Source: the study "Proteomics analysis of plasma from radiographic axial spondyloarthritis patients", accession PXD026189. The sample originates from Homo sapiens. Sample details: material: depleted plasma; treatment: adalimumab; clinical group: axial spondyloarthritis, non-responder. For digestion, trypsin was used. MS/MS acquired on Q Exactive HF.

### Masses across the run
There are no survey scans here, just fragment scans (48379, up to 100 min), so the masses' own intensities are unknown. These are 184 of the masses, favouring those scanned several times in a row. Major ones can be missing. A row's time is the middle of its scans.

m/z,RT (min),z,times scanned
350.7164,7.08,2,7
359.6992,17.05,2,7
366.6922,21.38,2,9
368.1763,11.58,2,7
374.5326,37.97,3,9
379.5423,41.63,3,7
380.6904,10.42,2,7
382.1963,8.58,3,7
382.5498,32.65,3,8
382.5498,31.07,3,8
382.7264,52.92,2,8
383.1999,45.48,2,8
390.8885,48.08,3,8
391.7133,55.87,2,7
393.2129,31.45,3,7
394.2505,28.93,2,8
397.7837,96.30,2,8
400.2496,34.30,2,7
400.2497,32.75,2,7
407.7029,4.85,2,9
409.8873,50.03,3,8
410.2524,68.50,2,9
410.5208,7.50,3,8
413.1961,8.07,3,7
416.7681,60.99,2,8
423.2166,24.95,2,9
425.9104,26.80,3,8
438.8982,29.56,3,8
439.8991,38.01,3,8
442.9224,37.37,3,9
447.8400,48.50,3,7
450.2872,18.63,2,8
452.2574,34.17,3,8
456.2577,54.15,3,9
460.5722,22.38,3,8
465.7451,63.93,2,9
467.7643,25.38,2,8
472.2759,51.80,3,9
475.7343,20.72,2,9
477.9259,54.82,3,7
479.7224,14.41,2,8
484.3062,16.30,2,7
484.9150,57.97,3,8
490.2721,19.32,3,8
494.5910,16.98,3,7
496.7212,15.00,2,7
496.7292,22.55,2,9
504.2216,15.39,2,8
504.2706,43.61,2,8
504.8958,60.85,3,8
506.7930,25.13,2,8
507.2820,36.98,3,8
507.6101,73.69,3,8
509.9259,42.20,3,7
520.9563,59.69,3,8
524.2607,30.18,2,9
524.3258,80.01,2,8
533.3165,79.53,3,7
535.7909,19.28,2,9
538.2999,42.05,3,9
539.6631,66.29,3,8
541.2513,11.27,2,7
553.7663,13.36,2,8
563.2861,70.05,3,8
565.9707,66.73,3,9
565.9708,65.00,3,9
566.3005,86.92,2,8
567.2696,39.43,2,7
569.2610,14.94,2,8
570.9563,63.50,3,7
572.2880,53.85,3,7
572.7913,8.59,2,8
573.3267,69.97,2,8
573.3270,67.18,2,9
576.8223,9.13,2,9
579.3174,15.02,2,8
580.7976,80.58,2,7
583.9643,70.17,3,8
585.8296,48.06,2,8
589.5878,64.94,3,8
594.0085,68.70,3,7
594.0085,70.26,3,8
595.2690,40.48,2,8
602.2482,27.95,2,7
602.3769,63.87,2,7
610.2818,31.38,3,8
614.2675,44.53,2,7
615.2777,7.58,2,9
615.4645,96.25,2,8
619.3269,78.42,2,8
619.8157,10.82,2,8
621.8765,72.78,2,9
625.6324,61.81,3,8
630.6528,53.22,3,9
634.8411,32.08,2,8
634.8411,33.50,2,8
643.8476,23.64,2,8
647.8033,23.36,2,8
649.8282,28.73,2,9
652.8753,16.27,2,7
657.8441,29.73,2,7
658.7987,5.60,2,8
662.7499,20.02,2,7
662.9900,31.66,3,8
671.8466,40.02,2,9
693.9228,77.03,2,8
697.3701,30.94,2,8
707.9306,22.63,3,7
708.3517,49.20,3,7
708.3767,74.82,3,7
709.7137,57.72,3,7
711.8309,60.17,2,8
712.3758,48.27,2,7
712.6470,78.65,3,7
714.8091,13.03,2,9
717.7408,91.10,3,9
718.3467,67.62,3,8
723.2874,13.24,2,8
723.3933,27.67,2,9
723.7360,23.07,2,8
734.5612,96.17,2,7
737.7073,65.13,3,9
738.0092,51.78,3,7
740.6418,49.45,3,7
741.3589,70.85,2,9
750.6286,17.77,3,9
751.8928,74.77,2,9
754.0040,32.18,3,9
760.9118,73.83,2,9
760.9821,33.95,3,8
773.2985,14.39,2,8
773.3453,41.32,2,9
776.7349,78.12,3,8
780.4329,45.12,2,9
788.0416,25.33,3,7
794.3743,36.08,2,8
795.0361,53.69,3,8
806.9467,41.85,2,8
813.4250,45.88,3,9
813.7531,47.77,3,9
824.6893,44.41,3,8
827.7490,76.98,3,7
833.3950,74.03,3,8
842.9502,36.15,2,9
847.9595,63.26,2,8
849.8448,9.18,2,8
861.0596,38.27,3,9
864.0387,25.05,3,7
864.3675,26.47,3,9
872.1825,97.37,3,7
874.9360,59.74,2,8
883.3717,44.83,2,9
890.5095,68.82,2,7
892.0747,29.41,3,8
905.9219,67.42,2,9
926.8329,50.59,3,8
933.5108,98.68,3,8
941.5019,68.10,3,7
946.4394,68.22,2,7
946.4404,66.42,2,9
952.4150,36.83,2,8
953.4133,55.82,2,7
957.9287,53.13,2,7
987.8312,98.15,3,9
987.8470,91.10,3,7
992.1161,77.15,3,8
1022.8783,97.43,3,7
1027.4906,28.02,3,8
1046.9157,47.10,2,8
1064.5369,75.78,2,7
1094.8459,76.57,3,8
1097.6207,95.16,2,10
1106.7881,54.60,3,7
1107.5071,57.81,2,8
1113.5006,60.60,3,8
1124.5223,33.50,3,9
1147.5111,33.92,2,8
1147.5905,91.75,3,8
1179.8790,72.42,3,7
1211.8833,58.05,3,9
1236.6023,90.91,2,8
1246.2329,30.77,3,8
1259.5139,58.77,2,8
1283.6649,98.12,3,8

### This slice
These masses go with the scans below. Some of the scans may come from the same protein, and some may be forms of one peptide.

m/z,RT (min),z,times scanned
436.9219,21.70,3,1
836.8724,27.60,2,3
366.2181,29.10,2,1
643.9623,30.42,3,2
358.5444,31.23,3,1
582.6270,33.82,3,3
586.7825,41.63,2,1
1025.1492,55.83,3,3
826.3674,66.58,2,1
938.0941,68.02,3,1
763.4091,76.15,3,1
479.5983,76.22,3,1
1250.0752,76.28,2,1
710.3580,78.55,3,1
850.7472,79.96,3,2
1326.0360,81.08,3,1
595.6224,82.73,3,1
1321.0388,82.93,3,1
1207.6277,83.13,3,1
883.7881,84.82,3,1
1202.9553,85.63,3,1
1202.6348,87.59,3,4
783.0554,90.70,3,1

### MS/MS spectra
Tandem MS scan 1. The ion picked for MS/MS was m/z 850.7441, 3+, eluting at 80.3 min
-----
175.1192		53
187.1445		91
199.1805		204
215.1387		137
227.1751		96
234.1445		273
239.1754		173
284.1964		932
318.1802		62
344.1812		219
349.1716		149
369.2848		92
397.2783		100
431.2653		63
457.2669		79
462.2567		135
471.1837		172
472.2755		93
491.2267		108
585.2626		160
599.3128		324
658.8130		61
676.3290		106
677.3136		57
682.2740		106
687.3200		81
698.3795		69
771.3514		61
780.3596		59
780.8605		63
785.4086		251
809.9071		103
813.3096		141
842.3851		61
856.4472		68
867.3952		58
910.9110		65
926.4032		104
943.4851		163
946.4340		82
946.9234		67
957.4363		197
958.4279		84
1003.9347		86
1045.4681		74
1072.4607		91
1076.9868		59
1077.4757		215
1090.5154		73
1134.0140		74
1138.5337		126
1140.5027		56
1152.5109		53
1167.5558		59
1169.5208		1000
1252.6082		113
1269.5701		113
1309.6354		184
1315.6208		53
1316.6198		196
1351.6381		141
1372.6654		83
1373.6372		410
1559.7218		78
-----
Peak annotations: 199.1805 [int LL-CO] | 227.1751 [int LL] | 234.1445 [y2] | 284.1964 [b3] | 349.1716 [y3] | 369.2848 [a4] | 397.2783 [b4] | 462.2567 [y4] | 599.3128 [y5] | 658.8130 [y12^2+] | 687.3200 [y13^2+] | 698.3795 [y6] | 771.3514 [y14-H2O^2+] | 780.3596 [y14^2+] | 780.8605 [y14^2+ isotope] | 785.4086 [y7] | 856.4472 [y8] | 867.3952 [y16^2+] | 910.9110 [y17^2+] | 943.4851 [y9] | 946.4340 [y18^2+] | 1003.9347 [y19^2+] | 1045.4681 [y20-CH4SO^2+] | 1077.4757 [y20^2+] | 1090.5154 [y10] | 1134.0140 [y21^2+] | 1252.6082 [y12-CH4SO] | 1309.6354 [y13-CH4SO] | 1316.6198 [y12] | 1373.6372 [y13] | 1559.7218 [y14]
First choice: GLLIFDASSSWGPQ[Deamidated]M[Oxidation]SASVHLDSK - strong, 95%

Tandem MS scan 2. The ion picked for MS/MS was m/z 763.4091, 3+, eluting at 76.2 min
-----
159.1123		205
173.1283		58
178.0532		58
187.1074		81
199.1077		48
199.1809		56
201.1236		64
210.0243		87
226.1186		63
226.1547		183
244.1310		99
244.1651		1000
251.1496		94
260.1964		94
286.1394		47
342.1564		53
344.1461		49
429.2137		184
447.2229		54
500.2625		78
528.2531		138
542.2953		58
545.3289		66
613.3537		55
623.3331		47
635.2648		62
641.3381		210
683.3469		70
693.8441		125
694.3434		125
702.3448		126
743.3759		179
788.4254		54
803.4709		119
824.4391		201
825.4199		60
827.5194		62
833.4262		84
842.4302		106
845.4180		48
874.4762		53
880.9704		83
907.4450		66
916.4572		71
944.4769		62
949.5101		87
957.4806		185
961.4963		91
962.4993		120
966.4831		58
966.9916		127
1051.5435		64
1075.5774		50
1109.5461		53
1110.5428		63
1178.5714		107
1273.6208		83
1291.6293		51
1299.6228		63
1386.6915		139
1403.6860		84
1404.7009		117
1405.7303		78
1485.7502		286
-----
Peak annotations: 159.1123 [a2] | 187.1074 [b2] | 199.1077 [int PT] | 226.1186 [b3-H2O] | 226.1547 [y2-H2O] | 244.1310 [b3] | 244.1651 [y2] | 251.1496 [int HL] | 342.1564 [int GFH] | 447.2229 [int PTFT] | 500.2625 [a5] | 528.2531 [b5] | 623.3331 [b6-H2O] | 641.3381 [b6] | 693.8441 [b12^2+] | 694.3434 [b12^2+ isotope] | 743.3759 [b13^2+] | 803.4709 [y7] | 824.4391 [y14^2+] | 825.4199 [b8] | 833.4262 [b15-H2O^2+] | 842.4302 [b15^2+] | 880.9704 [y15^2+] | 907.4450 [b16-NH3^2+] | 949.5101 [y16^2+] | 957.4806 [b17-H2O^2+] | 966.4831 [b17^2+] | 966.9916 [b17^2+ isotope] | 1051.5435 [y18^2+] | 1386.6915 [b12] | 1485.7502 [b13]
First choice: SVGFHLPSREFQ[Deamidated]VPTFTIPK - strong, 95%

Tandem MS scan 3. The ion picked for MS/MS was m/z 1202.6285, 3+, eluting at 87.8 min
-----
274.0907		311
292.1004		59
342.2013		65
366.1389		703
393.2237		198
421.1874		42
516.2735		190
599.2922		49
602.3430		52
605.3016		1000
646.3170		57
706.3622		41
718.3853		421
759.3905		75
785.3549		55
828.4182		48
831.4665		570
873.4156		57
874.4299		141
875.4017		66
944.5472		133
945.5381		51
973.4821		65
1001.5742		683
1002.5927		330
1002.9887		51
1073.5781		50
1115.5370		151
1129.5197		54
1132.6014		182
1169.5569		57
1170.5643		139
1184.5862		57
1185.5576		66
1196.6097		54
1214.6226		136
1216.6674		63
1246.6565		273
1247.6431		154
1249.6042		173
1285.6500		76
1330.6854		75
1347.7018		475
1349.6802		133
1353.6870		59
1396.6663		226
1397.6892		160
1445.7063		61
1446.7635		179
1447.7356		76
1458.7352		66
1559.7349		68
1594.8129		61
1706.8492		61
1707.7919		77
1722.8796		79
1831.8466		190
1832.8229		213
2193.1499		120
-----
Peak annotations: 342.2013 [b3] | 393.2237 [y3] | 605.3016 [y5] | 718.3853 [y6] | 785.3549 [b7-NH3] | 831.4665 [y7] | 873.4156 [b8] | 944.5472 [y8] | 1001.5742 [y9] | 1115.5370 [b10] | 1132.6014 [y10] | 1196.6097 [prec-NH3^3+] | 1246.6565 [y11] | 1285.6500 [b12] | 1330.6854 [y12-NH3] | 1347.7018 [y12] | 1446.7635 [y13] | 1722.8796 [y15]
First choice: LEVANM[Oxidation]QAELVAKPSVSVEFVTNMGIIIPDFAR at M+1 - weak, 60%

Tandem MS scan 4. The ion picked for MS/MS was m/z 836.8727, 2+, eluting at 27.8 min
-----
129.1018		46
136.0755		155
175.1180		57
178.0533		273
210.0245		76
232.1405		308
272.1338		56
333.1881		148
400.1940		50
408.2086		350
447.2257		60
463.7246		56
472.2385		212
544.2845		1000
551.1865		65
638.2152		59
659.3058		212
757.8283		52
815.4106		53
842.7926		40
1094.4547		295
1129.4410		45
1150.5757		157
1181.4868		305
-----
Peak annotations: 136.0755 [immonium Y] | 175.1180 [y1] | 232.1405 [y2] | 272.1338 [int RD] | 333.1881 [y3] | 400.1940 [int QRD] | 408.2086 [y7^2+] | 447.2257 [y4] | 463.7246 [y8-NH3^2+] | 472.2385 [y8^2+] | 544.2845 [y5] | 551.1865 [int C[Trioxidation]QRD] | 659.3058 [y6] | 757.8283 [y13^2+] | 815.4106 [y7] | 1094.4547 [y9] | 1129.4410 [b10] | 1181.4868 [y10]
First choice: GTYGLSC[Trioxidation]QRDPNTGR - strong, 85%

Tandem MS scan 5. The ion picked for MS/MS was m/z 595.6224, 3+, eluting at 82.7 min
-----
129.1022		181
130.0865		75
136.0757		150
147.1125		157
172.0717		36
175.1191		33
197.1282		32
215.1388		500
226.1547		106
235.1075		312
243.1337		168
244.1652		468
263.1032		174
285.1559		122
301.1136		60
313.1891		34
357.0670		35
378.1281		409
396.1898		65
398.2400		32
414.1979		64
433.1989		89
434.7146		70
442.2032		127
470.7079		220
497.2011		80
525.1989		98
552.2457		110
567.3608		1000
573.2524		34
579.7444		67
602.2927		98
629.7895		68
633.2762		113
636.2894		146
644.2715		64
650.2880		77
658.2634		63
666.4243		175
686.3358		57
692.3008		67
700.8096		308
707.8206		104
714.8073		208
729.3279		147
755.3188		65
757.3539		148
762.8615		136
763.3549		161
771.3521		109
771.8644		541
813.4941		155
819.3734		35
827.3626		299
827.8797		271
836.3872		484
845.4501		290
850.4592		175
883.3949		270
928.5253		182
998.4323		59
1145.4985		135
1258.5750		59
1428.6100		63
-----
Peak annotations: 129.1022 [y1-H2O] | 130.0865 [y1-NH3] | 136.0757 [immonium Y] | 147.1125 [y1] | 215.1388 [a2] | 226.1547 [y2-H2O] | 243.1337 [b2] | 244.1652 [y2] | 285.1559 [int GNL] | 301.1136 [int EGN] | 396.1898 [b4-H2O] | 398.2400 [int GNLI] | 414.1979 [b4] | 573.2524 [y9^2+] | 602.2927 [int PNNYL] | 629.7895 [y10^2+] | 686.3358 [y11^2+] | 762.8615 [y13-H2O^2+] | 763.3549 [y13-NH3^2+] | 771.8644 [y13^2+] | 827.8797 [y14-NH3^2+] | 836.3872 [y14^2+] | 845.4501 [y7] | 998.4323 [y8] | 1145.4985 [y9] | 1258.5750 [y10] | 1428.6100 [b12]
First choice: IEGNLIFDPNNYLPK with a calcium ion in place of two protons (+37.947 Da) (unlocalised) - strong, 90%

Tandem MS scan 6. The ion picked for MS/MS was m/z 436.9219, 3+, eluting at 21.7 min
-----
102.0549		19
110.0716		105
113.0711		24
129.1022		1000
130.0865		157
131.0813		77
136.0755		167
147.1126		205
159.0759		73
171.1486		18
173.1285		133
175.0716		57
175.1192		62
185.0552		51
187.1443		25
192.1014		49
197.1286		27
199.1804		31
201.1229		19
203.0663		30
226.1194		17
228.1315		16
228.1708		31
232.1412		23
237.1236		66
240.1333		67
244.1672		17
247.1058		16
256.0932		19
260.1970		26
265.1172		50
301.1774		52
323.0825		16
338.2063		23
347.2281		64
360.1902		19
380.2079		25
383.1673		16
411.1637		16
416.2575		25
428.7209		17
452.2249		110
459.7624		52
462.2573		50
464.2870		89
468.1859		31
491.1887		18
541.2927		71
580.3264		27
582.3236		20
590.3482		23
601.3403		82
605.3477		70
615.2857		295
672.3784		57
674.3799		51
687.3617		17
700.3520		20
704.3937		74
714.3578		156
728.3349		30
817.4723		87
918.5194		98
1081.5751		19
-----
Peak annotations: 129.1022 [y1-H2O] | 130.0865 [y1-NH3] | 136.0755 [immonium Y] | 147.1126 [y1] | 228.1708 [b2] | 260.1970 [y2] | 347.2281 [y3] | 459.7624 [y8^2+] | 462.2573 [y4] | 541.2927 [y9^2+] | 590.3482 [y5] | 605.3477 [y10^2+] | 687.3617 [y6-NH3] | 704.3937 [y6] | 817.4723 [y7] | 918.5194 [y8] | 1081.5751 [y9]
First choice: VKYTLNKN[Deamidated]SLK - very strong, 99%

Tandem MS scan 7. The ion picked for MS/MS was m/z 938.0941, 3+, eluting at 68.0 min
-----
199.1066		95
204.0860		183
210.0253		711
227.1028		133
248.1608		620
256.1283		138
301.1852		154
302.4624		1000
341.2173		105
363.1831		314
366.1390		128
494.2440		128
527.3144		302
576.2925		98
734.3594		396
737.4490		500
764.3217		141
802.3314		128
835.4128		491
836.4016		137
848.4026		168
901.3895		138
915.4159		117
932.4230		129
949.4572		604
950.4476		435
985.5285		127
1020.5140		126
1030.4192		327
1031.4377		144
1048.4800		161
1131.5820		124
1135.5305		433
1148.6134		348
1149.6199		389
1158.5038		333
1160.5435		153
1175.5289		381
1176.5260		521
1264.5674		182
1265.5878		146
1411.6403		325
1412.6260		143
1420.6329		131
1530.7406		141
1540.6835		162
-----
Peak annotations: 248.1608 [y2] | 363.1831 [y3] | 494.2440 [b4] | 576.2925 [y5] | 734.3594 [y7] | 835.4128 [y8] | 901.3895 [b7] | 932.4230 [y9-NH3] | 949.4572 [y9] | 1030.4192 [b8] | 1135.5305 [y10] | 1158.5038 [b9] | 1175.5289 [b19^2+] | 1264.5674 [y11] | 1411.6403 [y12] | 1540.6835 [y13]
First choice: VAWHYDEEKIEFEWNTGTNVDTK at M+1 - moderate, 80%

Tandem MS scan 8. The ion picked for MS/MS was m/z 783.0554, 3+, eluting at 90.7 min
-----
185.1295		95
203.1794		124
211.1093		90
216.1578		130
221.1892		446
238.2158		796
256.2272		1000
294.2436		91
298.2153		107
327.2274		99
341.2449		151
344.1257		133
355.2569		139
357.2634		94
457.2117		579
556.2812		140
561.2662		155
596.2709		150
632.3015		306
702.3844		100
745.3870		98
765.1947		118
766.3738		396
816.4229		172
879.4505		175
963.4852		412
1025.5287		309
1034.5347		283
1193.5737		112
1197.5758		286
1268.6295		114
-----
Peak annotations: 344.1257 [b3] | 457.2117 [b4] | 556.2812 [b5] | 596.2709 [y6] | 766.3738 [y8] | 879.4505 [y9] | 1193.5737 [y12] | 1268.6295 [b11]
First choice: C[Pyro-carbamidomethyl]SLLVLENELNAELGLSGASM[Oxidation]K - weak, 40%

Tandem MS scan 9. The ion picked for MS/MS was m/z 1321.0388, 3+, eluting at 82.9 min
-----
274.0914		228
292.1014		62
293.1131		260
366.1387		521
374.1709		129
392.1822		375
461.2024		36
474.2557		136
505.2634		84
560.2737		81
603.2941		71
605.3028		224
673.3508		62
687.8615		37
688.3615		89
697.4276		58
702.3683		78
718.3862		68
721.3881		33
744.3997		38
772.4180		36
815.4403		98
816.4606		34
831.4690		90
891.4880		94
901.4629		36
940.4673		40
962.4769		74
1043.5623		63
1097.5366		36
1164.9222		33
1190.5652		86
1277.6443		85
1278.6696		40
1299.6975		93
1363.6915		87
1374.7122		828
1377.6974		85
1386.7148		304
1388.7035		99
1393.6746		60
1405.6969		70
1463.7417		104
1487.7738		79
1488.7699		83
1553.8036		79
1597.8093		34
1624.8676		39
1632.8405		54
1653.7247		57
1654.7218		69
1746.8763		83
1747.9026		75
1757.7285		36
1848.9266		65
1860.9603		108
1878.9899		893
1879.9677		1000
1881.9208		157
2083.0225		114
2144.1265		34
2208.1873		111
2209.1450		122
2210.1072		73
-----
Peak annotations: 605.3028 [y5] | 697.4276 [b7] | 718.3862 [y6] | 831.4690 [y7] | 1299.6975 [prec-CH4SO^3+] | 1463.7417 [y13] | 1624.8676 [b16] | 1632.8405 [y30^2+] | 1746.8763 [y32^2+] | 2209.1450 [y20]
First choice: AGVKLEVANMQAELVAKPSVSVEFVTN[Deamidated]M[Oxidation]GIIIPDFAR - very weak, 35%; else AGVKLEVANMQAELVAKPSVSVEFVTNM[Oxidation]GIIIPDFAR at M+1 - very weak, 15%; else AGVKLEVAN[Deamidated]MQAELVAKPSVSVEFVTNM[Oxidation]GIIIPDFAR - very weak, 5%
Either deamidation, or the instrument picked a heavier isotope.

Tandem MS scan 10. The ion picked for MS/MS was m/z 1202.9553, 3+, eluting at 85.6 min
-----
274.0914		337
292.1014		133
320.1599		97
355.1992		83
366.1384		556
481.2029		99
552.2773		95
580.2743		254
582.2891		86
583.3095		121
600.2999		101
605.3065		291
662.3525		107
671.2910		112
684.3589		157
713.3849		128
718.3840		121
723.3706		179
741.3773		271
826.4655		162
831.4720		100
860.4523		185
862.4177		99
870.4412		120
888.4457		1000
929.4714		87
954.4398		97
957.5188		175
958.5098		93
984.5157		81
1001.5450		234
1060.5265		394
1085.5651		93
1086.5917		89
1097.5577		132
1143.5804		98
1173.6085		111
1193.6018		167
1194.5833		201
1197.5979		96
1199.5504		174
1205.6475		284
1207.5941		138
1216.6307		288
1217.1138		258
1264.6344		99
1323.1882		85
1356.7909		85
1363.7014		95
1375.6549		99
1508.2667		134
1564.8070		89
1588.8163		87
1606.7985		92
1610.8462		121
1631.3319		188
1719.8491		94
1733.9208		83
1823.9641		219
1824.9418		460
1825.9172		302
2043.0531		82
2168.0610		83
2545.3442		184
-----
Peak annotations: 605.3065 [y5] | 718.3840 [y6] | 723.3706 [y13-H2O^2+] | 831.4720 [y7] | 870.4412 [y15^2+] | 1564.8070 [b15-H2O] | 1588.8163 [y29-H2O^2+] | 1610.8462 [y14]
First choice: LEVANMQ[Deamidated]AELVAKPSVSVEFVTN[Deamidated]M[Oxidation]GIIIPDFAR - very weak, 20%; else LEVAN[Deamidated]MQAELVAKPSVSVEFVTN[Deamidated]M[Oxidation]GIIIPDFAR - very weak, 15%; else LEVAN[Deamidated]MQAELVAKPSVSVEFVTNM[Oxidation]GIIIPDFAR at M+1 - very weak, 15%

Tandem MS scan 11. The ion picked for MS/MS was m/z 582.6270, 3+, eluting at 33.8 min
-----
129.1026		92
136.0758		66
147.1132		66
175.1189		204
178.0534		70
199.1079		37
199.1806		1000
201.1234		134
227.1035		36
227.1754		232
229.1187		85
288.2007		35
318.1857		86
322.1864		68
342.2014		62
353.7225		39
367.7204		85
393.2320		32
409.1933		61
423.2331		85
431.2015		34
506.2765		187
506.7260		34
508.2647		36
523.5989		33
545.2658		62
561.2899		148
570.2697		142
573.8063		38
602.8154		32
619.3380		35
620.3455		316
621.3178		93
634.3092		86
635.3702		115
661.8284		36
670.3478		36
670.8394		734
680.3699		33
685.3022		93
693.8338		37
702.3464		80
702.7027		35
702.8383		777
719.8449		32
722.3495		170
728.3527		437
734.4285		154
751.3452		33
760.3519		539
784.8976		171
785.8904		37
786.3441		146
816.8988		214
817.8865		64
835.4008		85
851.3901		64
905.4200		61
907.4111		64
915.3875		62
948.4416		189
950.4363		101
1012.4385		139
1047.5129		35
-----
Peak annotations: 175.1189 [y1] | 199.1079 [int PQ[Deamidated]-CO] | 199.1806 [a2] | 201.1234 [int LD-CO] | 227.1035 [int PQ[Deamidated]] | 227.1754 [b2] | 229.1187 [int LD] | 318.1857 [b5^2+] | 322.1864 [y2] | 342.2014 [b3] | 367.7204 [b6^2+] | 409.1933 [int DHR] | 423.2331 [y3] | 506.7260 [y8^2+] | 508.2647 [int DHRV] | 561.2899 [prec-CH4SO^3+] | 570.2697 [y4] | 634.3092 [y10^2+] | 635.3702 [b5] | 670.8394 [y11-CH4SO^2+] | 685.3022 [y5] | 693.8338 [y11-H2O^2+] | 702.8383 [y11^2+] | 722.3495 [y6-CH4SO] | 728.3527 [y12-CH4SO^2+] | 734.4285 [b6] | 751.3452 [y12-H2O^2+] | 760.3519 [y12^2+] | 784.8976 [y13-CH4SO^2+] | 786.3441 [y6] | 816.8988 [y13^2+] | 851.3901 [y7-CH4SO] | 915.3875 [y7] | 948.4416 [y8-CH4SO] | 1012.4385 [y8] | 1047.5129 [y9-CH4SO]
First choice: LLDHRVPQ[Deamidated]TDM[Oxidation]TFR - very strong, 99%

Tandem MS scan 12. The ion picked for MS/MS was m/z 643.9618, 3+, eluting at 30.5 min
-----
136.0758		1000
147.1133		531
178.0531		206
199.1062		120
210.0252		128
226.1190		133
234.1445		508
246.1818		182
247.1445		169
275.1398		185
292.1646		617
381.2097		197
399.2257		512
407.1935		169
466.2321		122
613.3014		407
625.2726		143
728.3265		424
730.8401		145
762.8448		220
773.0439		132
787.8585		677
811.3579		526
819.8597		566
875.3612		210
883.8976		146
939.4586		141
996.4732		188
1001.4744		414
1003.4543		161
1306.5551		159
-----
Peak annotations: 136.0758 [immonium Y] | 147.1133 [y1] | 234.1445 [y2] | 275.1398 [b2-NH3] | 292.1646 [b2] | 381.2097 [y3] | 407.1935 [int FATS] | 613.3014 [y5] | 728.3265 [y6] | 730.8401 [y13-CH4SO^2+] | 762.8448 [y13^2+] | 787.8585 [y14-CH4SO^2+] | 811.3579 [y7-CH4SO] | 819.8597 [y14^2+] | 875.3612 [y7] | 883.8976 [y15^2+] | 939.4586 [y8-CH4SO] | 1003.4543 [y8] | 1306.5551 [y11]
First choice: YKNFATSN[Deamidated]KM[Oxidation]DMTFSK - moderate, 65%; else YKN[Deamidated]FATSNKM[Oxidation]DMTFSK - very weak, 25%
The site of the modification is ambiguous.

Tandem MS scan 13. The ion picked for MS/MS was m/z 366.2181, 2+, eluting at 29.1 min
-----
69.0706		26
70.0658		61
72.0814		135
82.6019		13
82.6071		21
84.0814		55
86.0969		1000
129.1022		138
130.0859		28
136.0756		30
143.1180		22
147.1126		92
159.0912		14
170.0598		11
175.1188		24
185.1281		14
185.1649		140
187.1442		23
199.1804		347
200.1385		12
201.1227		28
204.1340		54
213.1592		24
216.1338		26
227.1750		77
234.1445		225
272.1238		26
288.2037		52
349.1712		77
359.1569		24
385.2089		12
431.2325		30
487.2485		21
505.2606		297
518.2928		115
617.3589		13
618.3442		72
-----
Peak annotations: 72.0814 [immonium V] | 84.0814 [immonium K-NH3] | 86.0969 [immonium L/I] | 129.1022 [y1-H2O] | 130.0859 [y1-NH3] | 147.1126 [y1] | 199.1804 [a2] | 216.1338 [y2-H2O] | 227.1750 [b2] | 234.1445 [y2] | 272.1238 [int GVD] | 349.1712 [y3] | 359.1569 [int GVDS] | 385.2089 [int LGVD] | 487.2485 [y5-H2O] | 505.2606 [y5] | 618.3442 [y6]
First choice: ILGVDSK - very strong, 99%

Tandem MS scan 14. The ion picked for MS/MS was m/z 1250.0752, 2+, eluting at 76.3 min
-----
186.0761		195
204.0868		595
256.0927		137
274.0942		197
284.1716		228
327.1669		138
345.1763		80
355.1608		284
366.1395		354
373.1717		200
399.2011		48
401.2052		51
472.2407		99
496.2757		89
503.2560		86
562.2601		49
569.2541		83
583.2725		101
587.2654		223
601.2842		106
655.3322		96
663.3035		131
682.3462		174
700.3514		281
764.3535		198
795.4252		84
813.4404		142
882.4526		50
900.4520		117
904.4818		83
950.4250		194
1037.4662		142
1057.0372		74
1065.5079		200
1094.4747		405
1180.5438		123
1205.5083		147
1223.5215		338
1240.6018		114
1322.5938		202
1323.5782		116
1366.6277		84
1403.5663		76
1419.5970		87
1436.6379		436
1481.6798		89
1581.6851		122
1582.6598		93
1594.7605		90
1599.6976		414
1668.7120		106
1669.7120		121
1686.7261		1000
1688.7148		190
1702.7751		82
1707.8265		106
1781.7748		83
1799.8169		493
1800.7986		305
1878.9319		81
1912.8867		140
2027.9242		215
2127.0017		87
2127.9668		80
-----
Peak annotations: 256.0927 [b3-H2O] | 284.1716 [y2] | 345.1763 [a4] | 355.1608 [b4-H2O] | 373.1717 [b4] | 399.2011 [y3] | 401.2052 [int DSVV] | 472.2407 [b5] | 562.2601 [y4] | 569.2541 [b6-H2O] | 587.2654 [b6] | 663.3035 [y5] | 682.3462 [b7-H2O] | 700.3514 [b7] | 764.3535 [y6] | 795.4252 [b8-H2O] | 813.4404 [b8] | 882.4526 [b9-H2O] | 900.4520 [b9] | 950.4250 [y8] | 1037.4662 [y9] | 1094.4747 [y10] | 1205.5083 [y11-H2O] | 1223.5215 [y11] | 1322.5938 [y12] | 1419.5970 [y13-NH3] | 1436.6379 [y13] | 1581.6851 [y14-H2O] | 1582.6598 [y14-NH3] | 1599.6976 [y14] | 1668.7120 [y15-H2O] | 1669.7120 [y15-NH3] | 1686.7261 [y15] | 1781.7748 [y16-H2O] | 1799.8169 [y16] | 1912.8867 [y17] | 2027.9242 [y18] | 2127.0017 [y19]
First choice: ADSVVDLLSYNVQ[Deamidated]GSGETTYDHK - very strong, 99%

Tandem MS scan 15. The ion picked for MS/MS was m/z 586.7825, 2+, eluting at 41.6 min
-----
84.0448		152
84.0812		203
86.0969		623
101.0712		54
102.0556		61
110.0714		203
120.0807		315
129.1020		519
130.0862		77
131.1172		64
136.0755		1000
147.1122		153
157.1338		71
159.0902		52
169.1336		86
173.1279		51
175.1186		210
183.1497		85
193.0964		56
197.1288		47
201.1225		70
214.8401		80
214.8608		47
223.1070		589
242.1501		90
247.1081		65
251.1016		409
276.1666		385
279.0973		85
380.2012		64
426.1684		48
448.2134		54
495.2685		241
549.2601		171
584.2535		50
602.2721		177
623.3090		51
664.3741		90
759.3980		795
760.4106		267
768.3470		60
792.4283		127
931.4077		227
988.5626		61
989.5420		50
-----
Peak annotations: 86.0969 [immonium L/I] | 136.0755 [immonium Y] | 175.1186 [y1] | 223.1070 [a2] | 251.1016 [b2] | 276.1666 [y2] | 380.2012 [y7^2+] | 448.2134 [y4] | 549.2601 [y5] | 759.3980 [y7]
First choice: SYYPLTGDTR - very strong, 99%

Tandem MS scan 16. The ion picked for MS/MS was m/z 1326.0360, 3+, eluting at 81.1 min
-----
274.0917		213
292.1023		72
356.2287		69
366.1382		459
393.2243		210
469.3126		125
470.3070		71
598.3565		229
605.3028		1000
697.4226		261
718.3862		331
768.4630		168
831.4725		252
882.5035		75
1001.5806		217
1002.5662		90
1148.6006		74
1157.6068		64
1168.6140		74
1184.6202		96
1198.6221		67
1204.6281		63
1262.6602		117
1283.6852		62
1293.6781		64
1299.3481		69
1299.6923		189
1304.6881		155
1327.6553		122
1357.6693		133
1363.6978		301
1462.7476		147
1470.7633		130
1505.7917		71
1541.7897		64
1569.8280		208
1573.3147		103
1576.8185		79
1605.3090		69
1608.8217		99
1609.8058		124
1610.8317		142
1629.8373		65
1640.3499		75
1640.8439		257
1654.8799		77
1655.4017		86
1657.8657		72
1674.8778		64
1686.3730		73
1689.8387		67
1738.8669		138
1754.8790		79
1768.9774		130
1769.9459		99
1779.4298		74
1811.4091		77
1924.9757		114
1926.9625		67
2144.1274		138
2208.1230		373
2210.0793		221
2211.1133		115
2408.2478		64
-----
Peak annotations: 356.2287 [b4] | 393.2243 [y3] | 469.3126 [b5] | 598.3565 [b6] | 605.3028 [y5] | 697.4226 [b7] | 718.3862 [y6] | 768.4630 [b8] | 831.4725 [y7] | 882.5035 [b9] | 1001.5806 [y9] | 1148.6006 [y10] | 1157.6068 [b11] | 1168.6140 [y21^2+] | 1262.6602 [y11] | 1293.6781 [b13-CH4SO] | 1357.6693 [b13] | 1363.6978 [y12] | 1462.7476 [y13] | 1470.7633 [b14] | 1569.8280 [b15] | 1573.3147 [b30^2+] | 1629.8373 [b31^2+] | 1640.3499 [y30^2+] | 1640.8439 [b16] | 1674.8778 [y15-CH4SO] | 1686.3730 [b32^2+] | 1738.8669 [y15] | 1768.9774 [b17] | 1924.9757 [y17] | 2144.1274 [y20-CH4SO] | 2208.1230 [y20]
First choice: AGVKLEVANM[Oxidation]QAELVAKPSVSVEFVTNM[Oxidation]GIIIPDFAR - very strong, 99%

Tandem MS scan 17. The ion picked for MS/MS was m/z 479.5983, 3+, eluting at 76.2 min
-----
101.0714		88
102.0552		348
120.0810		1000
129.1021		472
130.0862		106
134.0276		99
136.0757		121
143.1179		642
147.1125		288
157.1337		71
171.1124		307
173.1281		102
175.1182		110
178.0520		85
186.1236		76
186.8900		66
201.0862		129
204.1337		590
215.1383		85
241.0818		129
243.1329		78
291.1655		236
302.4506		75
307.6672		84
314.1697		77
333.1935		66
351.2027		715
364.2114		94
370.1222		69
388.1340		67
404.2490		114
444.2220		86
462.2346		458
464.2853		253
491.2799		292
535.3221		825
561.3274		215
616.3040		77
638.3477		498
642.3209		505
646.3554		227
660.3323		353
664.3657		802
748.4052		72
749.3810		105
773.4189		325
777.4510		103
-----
Peak annotations: 102.0552 [immonium E] | 120.0810 [immonium F] | 129.1021 [y1-H2O] | 130.0862 [y1-NH3] | 147.1125 [y1] | 186.1236 [b2] | 201.0862 [int EA] | 204.1337 [y2] | 215.1383 [int TL] | 243.1329 [int LE] | 314.1697 [int LEA] | 333.1935 [b3] | 351.2027 [y3] | 444.2220 [b4-H2O] | 462.2346 [b4] | 464.2853 [y4] | 535.3221 [y5] | 642.3209 [b6-H2O] | 646.3554 [y6-H2O] | 660.3323 [b6] | 664.3657 [y6] | 773.4189 [b7] | 777.4510 [y7]
First choice: KGFEPTLEALFGK - very strong, 99%

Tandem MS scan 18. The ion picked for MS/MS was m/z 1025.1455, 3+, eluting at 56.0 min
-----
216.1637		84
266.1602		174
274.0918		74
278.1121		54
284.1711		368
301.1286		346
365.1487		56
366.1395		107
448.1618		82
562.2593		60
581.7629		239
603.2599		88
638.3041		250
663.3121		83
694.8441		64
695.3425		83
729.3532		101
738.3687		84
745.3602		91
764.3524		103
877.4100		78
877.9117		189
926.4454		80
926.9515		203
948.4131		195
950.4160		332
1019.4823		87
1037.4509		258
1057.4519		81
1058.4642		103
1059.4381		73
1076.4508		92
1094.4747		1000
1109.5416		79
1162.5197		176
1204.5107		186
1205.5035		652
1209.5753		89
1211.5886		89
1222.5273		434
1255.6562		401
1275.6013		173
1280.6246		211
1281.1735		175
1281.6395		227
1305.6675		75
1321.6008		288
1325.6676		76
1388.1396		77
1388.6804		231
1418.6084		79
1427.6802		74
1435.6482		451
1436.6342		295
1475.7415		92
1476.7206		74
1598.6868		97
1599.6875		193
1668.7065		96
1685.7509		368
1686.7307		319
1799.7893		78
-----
Relative to scan 14, this peptide measures about 574.28 Da heavier. The peaks in common include that scan's y2, y4, y5, y6, y8, y9 and y10.
Peak annotations: 266.1602 [y2-H2O] | 278.1121 [int YN] | 284.1711 [y2] | 301.1286 [b2] | 448.1618 [b3] | 562.2593 [y4] | 581.7629 [b10^2+] | 603.2599 [y11-NH3^2+] | 638.3041 [b11^2+] | 663.3121 [y5] | 694.8441 [b12^2+] | 695.3425 [b12^2+ isotope] | 729.3532 [b13-H2O^2+] | 738.3687 [b13^2+] | 764.3524 [y6] | 926.4454 [b16^2+] | 948.4131 [b8] | 950.4160 [y8] | 1019.4823 [prec-NH3^3+] | 1037.4509 [y9] | 1076.4508 [y10-H2O] | 1094.4747 [y10] | 1162.5197 [b10] | 1204.5107 [y11-H2O] | 1205.5035 [y11-NH3] | 1222.5273 [y11] | 1275.6013 [b11] | 1321.6008 [y12] | 1388.6804 [b12] | 1418.6084 [y13-NH3] | 1435.6482 [y13] | 1475.7415 [b13] | 1598.6868 [y14] | 1668.7065 [y15-NH3] | 1685.7509 [y15]
First choice: YHM[Oxidation]KADSVVDLLSYNVQGSGETTYDHK - very strong, 99%

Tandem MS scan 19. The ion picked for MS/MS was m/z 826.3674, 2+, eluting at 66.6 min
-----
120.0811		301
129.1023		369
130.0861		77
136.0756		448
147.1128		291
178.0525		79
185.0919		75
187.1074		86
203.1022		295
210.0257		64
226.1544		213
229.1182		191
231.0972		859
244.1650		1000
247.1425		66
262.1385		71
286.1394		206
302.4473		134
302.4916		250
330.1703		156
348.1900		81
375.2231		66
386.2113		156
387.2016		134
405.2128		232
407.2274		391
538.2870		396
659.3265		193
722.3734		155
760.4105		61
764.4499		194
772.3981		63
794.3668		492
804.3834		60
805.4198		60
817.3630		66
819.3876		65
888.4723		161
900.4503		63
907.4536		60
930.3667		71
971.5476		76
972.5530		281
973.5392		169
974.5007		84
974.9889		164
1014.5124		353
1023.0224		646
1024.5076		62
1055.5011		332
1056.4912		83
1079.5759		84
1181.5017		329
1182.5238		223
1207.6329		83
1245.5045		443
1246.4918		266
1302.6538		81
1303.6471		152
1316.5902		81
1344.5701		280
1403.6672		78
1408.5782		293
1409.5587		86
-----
Peak annotations: 120.0811 [immonium F] | 129.1023 [y1-H2O] | 130.0861 [y1-NH3] | 136.0756 [immonium Y] | 147.1128 [y1] | 185.0919 [b2-CH4SO] | 226.1544 [y2-H2O] | 244.1650 [y2] | 407.2274 [y3] | 722.3734 [y6] | 794.3668 [prec-CH4SO^2+] | 817.3630 [prec-H2O^2+] | 930.3667 [b8] | 1055.5011 [y9] | 1181.5017 [b11-CH4SO] | 1245.5045 [b11] | 1316.5902 [y11] | 1344.5701 [b12-CH4SO] | 1403.6672 [y12] | 1408.5782 [b12]
First choice: M[Oxidation]TSNFPVDLSDYPK plus a sodium ion in place of a proton (+21.982 Da), site not determined - strong, 90%

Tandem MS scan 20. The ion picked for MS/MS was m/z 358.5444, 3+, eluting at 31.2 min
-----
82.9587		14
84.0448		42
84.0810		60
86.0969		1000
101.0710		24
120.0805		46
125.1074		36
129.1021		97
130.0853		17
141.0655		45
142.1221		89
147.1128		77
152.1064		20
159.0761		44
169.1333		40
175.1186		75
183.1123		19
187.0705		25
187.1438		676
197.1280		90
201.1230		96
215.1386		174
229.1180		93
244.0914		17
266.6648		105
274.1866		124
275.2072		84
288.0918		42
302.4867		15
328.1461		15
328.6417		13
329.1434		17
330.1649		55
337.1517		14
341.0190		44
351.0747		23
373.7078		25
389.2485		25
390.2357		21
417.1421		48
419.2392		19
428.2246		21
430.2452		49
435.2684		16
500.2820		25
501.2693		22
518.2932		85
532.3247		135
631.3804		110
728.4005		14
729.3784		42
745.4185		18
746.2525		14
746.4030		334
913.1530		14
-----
Peak annotations: 84.0448 [immonium Q-NH3] | 84.0810 [immonium K-NH3] | 86.0969 [immonium L/I] | 101.0710 [immonium Q] | 129.1021 [y1-H2O] | 130.0853 [y1-NH3] | 147.1128 [y1] | 187.1438 [a2] | 197.1280 [b2-H2O] | 201.1230 [int LD-CO] | 215.1386 [b2] | 229.1180 [int LD] | 244.0914 [int QN[Deamidated]] | 275.2072 [y2] | 330.1649 [int TLD] | 373.7078 [y6^2+] | 390.2357 [y3] | 430.2452 [y7^2+] | 500.2820 [y4-H2O] | 501.2693 [y4-NH3] | 518.2932 [y4] | 631.3804 [y5] | 728.4005 [y6-H2O] | 729.3784 [y6-NH3] | 746.4030 [y6]
First choice: LTLDIQN[Deamidated]KK - weak, 55%; else LTLDIQ[Deamidated]NKK - weak, 40%
The site of the modification is ambiguous.

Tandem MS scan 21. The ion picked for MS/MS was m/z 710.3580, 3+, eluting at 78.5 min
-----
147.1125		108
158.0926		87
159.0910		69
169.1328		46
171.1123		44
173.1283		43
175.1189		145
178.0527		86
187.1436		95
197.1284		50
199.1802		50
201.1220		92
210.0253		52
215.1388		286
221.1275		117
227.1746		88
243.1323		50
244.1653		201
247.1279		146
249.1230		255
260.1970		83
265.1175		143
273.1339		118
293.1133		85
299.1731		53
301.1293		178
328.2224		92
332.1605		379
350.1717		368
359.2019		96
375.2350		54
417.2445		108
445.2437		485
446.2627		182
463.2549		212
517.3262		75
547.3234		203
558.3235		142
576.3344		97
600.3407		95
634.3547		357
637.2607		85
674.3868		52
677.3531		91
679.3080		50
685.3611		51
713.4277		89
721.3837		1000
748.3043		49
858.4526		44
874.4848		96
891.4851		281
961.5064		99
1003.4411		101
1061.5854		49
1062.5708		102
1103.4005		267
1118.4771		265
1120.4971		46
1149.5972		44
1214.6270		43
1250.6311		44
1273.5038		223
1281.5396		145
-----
Peak annotations: 147.1125 [y1] | 187.1436 [y3^2+] | 260.1970 [y2] | 265.1175 [a2] | 293.1133 [b2] | 517.3262 [y5] | 748.3043 [b7-H2O] | 874.4848 [y8] | 961.5064 [y9] | 1062.5708 [y10] | 1149.5972 [y11] | 1250.6311 [y12]
First choice: YEDGTLSLTSTSDLQ[Deamidated]SGIIK - strong, 85%

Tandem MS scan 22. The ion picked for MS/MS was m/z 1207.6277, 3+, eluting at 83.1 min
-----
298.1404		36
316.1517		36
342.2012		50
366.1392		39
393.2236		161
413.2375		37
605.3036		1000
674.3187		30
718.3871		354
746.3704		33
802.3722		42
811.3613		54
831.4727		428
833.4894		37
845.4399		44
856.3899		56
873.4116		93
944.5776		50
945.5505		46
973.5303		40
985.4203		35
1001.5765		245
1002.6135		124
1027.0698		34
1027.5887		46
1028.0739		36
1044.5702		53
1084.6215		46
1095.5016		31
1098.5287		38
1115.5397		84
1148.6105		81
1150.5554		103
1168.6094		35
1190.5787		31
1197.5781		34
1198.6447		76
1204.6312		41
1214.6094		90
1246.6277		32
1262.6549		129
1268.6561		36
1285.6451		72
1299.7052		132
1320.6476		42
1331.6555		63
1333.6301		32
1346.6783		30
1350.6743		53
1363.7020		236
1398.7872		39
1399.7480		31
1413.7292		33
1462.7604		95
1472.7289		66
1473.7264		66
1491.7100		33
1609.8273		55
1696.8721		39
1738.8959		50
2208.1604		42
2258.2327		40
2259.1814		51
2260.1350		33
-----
Compared with scan 16, the neutral mass is about 355.22 Da lighter. Recurring here: that scan's y9, y10, y11, y12, y13, y15, y20 and y21^2+. Moved by the same mass: that scan's b7 to 342.2012 (b3 here), b8 to 413.2375 (b4 here), b11 to 802.3722 (b7 here), b14 to 1115.5397 (b10 here), b15 to 1214.6094 (b11 here).
Peak annotations: 298.1404 [int SVE-H2O] | 316.1517 [int SVE] | 342.2012 [b3] | 393.2236 [y3] | 413.2375 [b4] | 605.3036 [y5] | 674.3187 [b6] | 718.3871 [y6] | 802.3722 [b7] | 831.4727 [y7] | 856.3899 [b8-NH3] | 873.4116 [b8] | 985.4203 [b9-NH3] | 1001.5765 [y9] | 1115.5397 [b10] | 1148.6105 [y10] | 1168.6094 [y21^2+] | 1197.5781 [b11-NH3] | 1214.6094 [b11] | 1262.6549 [y11] | 1285.6451 [b12] | 1299.7052 [y12-CH4SO] | 1346.6783 [y12-NH3] | 1363.7020 [y12] | 1413.7292 [b13] | 1462.7604 [y13] | 1609.8273 [y14] | 1696.8721 [b16] | 1738.8959 [y15] | 2208.1604 [y20]
First choice: LEVANM[Oxidation]QAELVAKPSVSVEFVTNM[Oxidation]GIIIPDFAR - very strong, 99%

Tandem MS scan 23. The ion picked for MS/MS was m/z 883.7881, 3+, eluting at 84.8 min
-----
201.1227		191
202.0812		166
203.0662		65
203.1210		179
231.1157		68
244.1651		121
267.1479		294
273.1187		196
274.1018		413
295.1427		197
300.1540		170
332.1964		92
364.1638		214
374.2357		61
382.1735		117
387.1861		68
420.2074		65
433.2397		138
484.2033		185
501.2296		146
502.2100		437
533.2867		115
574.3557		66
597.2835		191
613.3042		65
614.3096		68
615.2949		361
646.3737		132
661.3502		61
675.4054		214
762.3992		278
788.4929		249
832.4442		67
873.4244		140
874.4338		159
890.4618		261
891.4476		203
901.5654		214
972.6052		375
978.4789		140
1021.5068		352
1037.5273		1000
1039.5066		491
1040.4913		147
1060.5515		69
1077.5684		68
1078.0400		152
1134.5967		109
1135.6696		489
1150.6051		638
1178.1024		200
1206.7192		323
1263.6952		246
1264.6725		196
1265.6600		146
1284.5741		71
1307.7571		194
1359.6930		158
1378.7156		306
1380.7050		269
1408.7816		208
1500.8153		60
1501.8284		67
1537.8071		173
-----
Peak annotations: 267.1479 [y5^2+] | 295.1427 [b2] | 364.1638 [b3-H2O] | 382.1735 [b3] | 420.2074 [y4] | 533.2867 [y5] | 646.3737 [y6] | 832.4442 [y8] | 1021.5068 [y20^2+] | 1060.5515 [y10] | 1078.0400 [y21^2+] | 1134.5967 [y22^2+] | 1178.1024 [y23^2+] | 1359.6930 [y13]
First choice: FFSLLSGSLNSHGLELN[Deamidated]ADILGTDK - strong, 85%

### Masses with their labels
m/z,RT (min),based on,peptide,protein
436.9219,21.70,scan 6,VKYTLNKN[Deamidated]SLK,APOB
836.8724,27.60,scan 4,GTYGLSC[Trioxidation]QRDPNTGR,APOB
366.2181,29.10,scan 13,ILGVDSK,APOB
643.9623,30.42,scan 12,YKNFATSN[Deamidated]KM[Oxidation]DMTFSK (site uncertain),APOB
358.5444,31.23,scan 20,LTLDIQN[Deamidated]KK (site uncertain),APOB
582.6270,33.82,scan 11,LLDHRVPQ[Deamidated]TDM[Oxidation]TFR,APOB
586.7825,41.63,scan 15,SYYPLTGDTR,APOB
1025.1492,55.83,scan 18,YHM[Oxidation]KADSVVDLLSYNVQGSGETTYDHK,APOB
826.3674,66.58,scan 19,"M[Oxidation]TSNFPVDLSDYPK plus a sodium ion in place of a proton (+21.982 Da), site not determined",APOB
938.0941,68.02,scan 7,VAWHYDEEKIEFEWNTGTNVDTK at M+1 (uncertain),"APOB, if the peptide is right"
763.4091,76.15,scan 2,SVGFHLPSREFQ[Deamidated]VPTFTIPK,APOB
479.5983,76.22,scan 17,KGFEPTLEALFGK,APOB
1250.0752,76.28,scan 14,ADSVVDLLSYNVQ[Deamidated]GSGETTYDHK,APOB
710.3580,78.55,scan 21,YEDGTLSLTSTSDLQ[Deamidated]SGIIK,APOB
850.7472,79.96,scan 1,GLLIFDASSSWGPQ[Deamidated]M[Oxidation]SASVHLDSK,APOB
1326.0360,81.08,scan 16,AGVKLEVANM[Oxidation]QAELVAKPSVSVEFVTNM[Oxidation]GIIIPDFAR,APOB
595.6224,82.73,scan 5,"IEGNLIFDPNNYLPK plus a calcium ion in place of two protons (+37.947 Da), site not determined",APOB
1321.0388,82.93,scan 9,AGVKLEVANMQAELVAKPSVSVEFVTN[Deamidated]M[Oxidation]GIIIPDFAR (only a guess),"APOB, if the peptide is right"
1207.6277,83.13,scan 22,LEVANM[Oxidation]QAELVAKPSVSVEFVTNM[Oxidation]GIIIPDFAR,APOB
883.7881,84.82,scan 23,FFSLLSGSLNSHGLELN[Deamidated]ADILGTDK,APOB
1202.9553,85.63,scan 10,LEVANMQ[Deamidated]AELVAKPSVSVEFVTN[Deamidated]M[Oxidation]GIIIPDFAR (only a guess),"APOB, if the peptide is right"
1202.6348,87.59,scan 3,LEVANM[Oxidation]QAELVAKPSVSVEFVTNMGIIIPDFAR at M+1 (uncertain),"APOB, if the peptide is right"
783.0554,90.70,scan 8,C[Pyro-carbamidomethyl]SLLVLENELNAELGLSGASM[Oxidation]K (only a guess),"APOB, if the peptide is right"

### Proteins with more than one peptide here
- Scans 1, 2, 4, 5, 6, 11, 12, 13, 14, 15, 16, 17, 18, 19, 20, 21, 22 and 23: 18 peptides of Apolipoprotein B-100 (APOB, P04114). These scans cover residues 655-669, 695-707, 860-896, 991-1000, 1092-1100, 1189-1202, 1211-1224, 1285-1295, 1325-1344, 1389-1415, 1451-1474, 1499-1513, 1537-1556, 1578-1593, 1611-1635 and 1718-1724 of its 4563 residues. Scans 3, 7, 8, 9 and 10 may belong here too.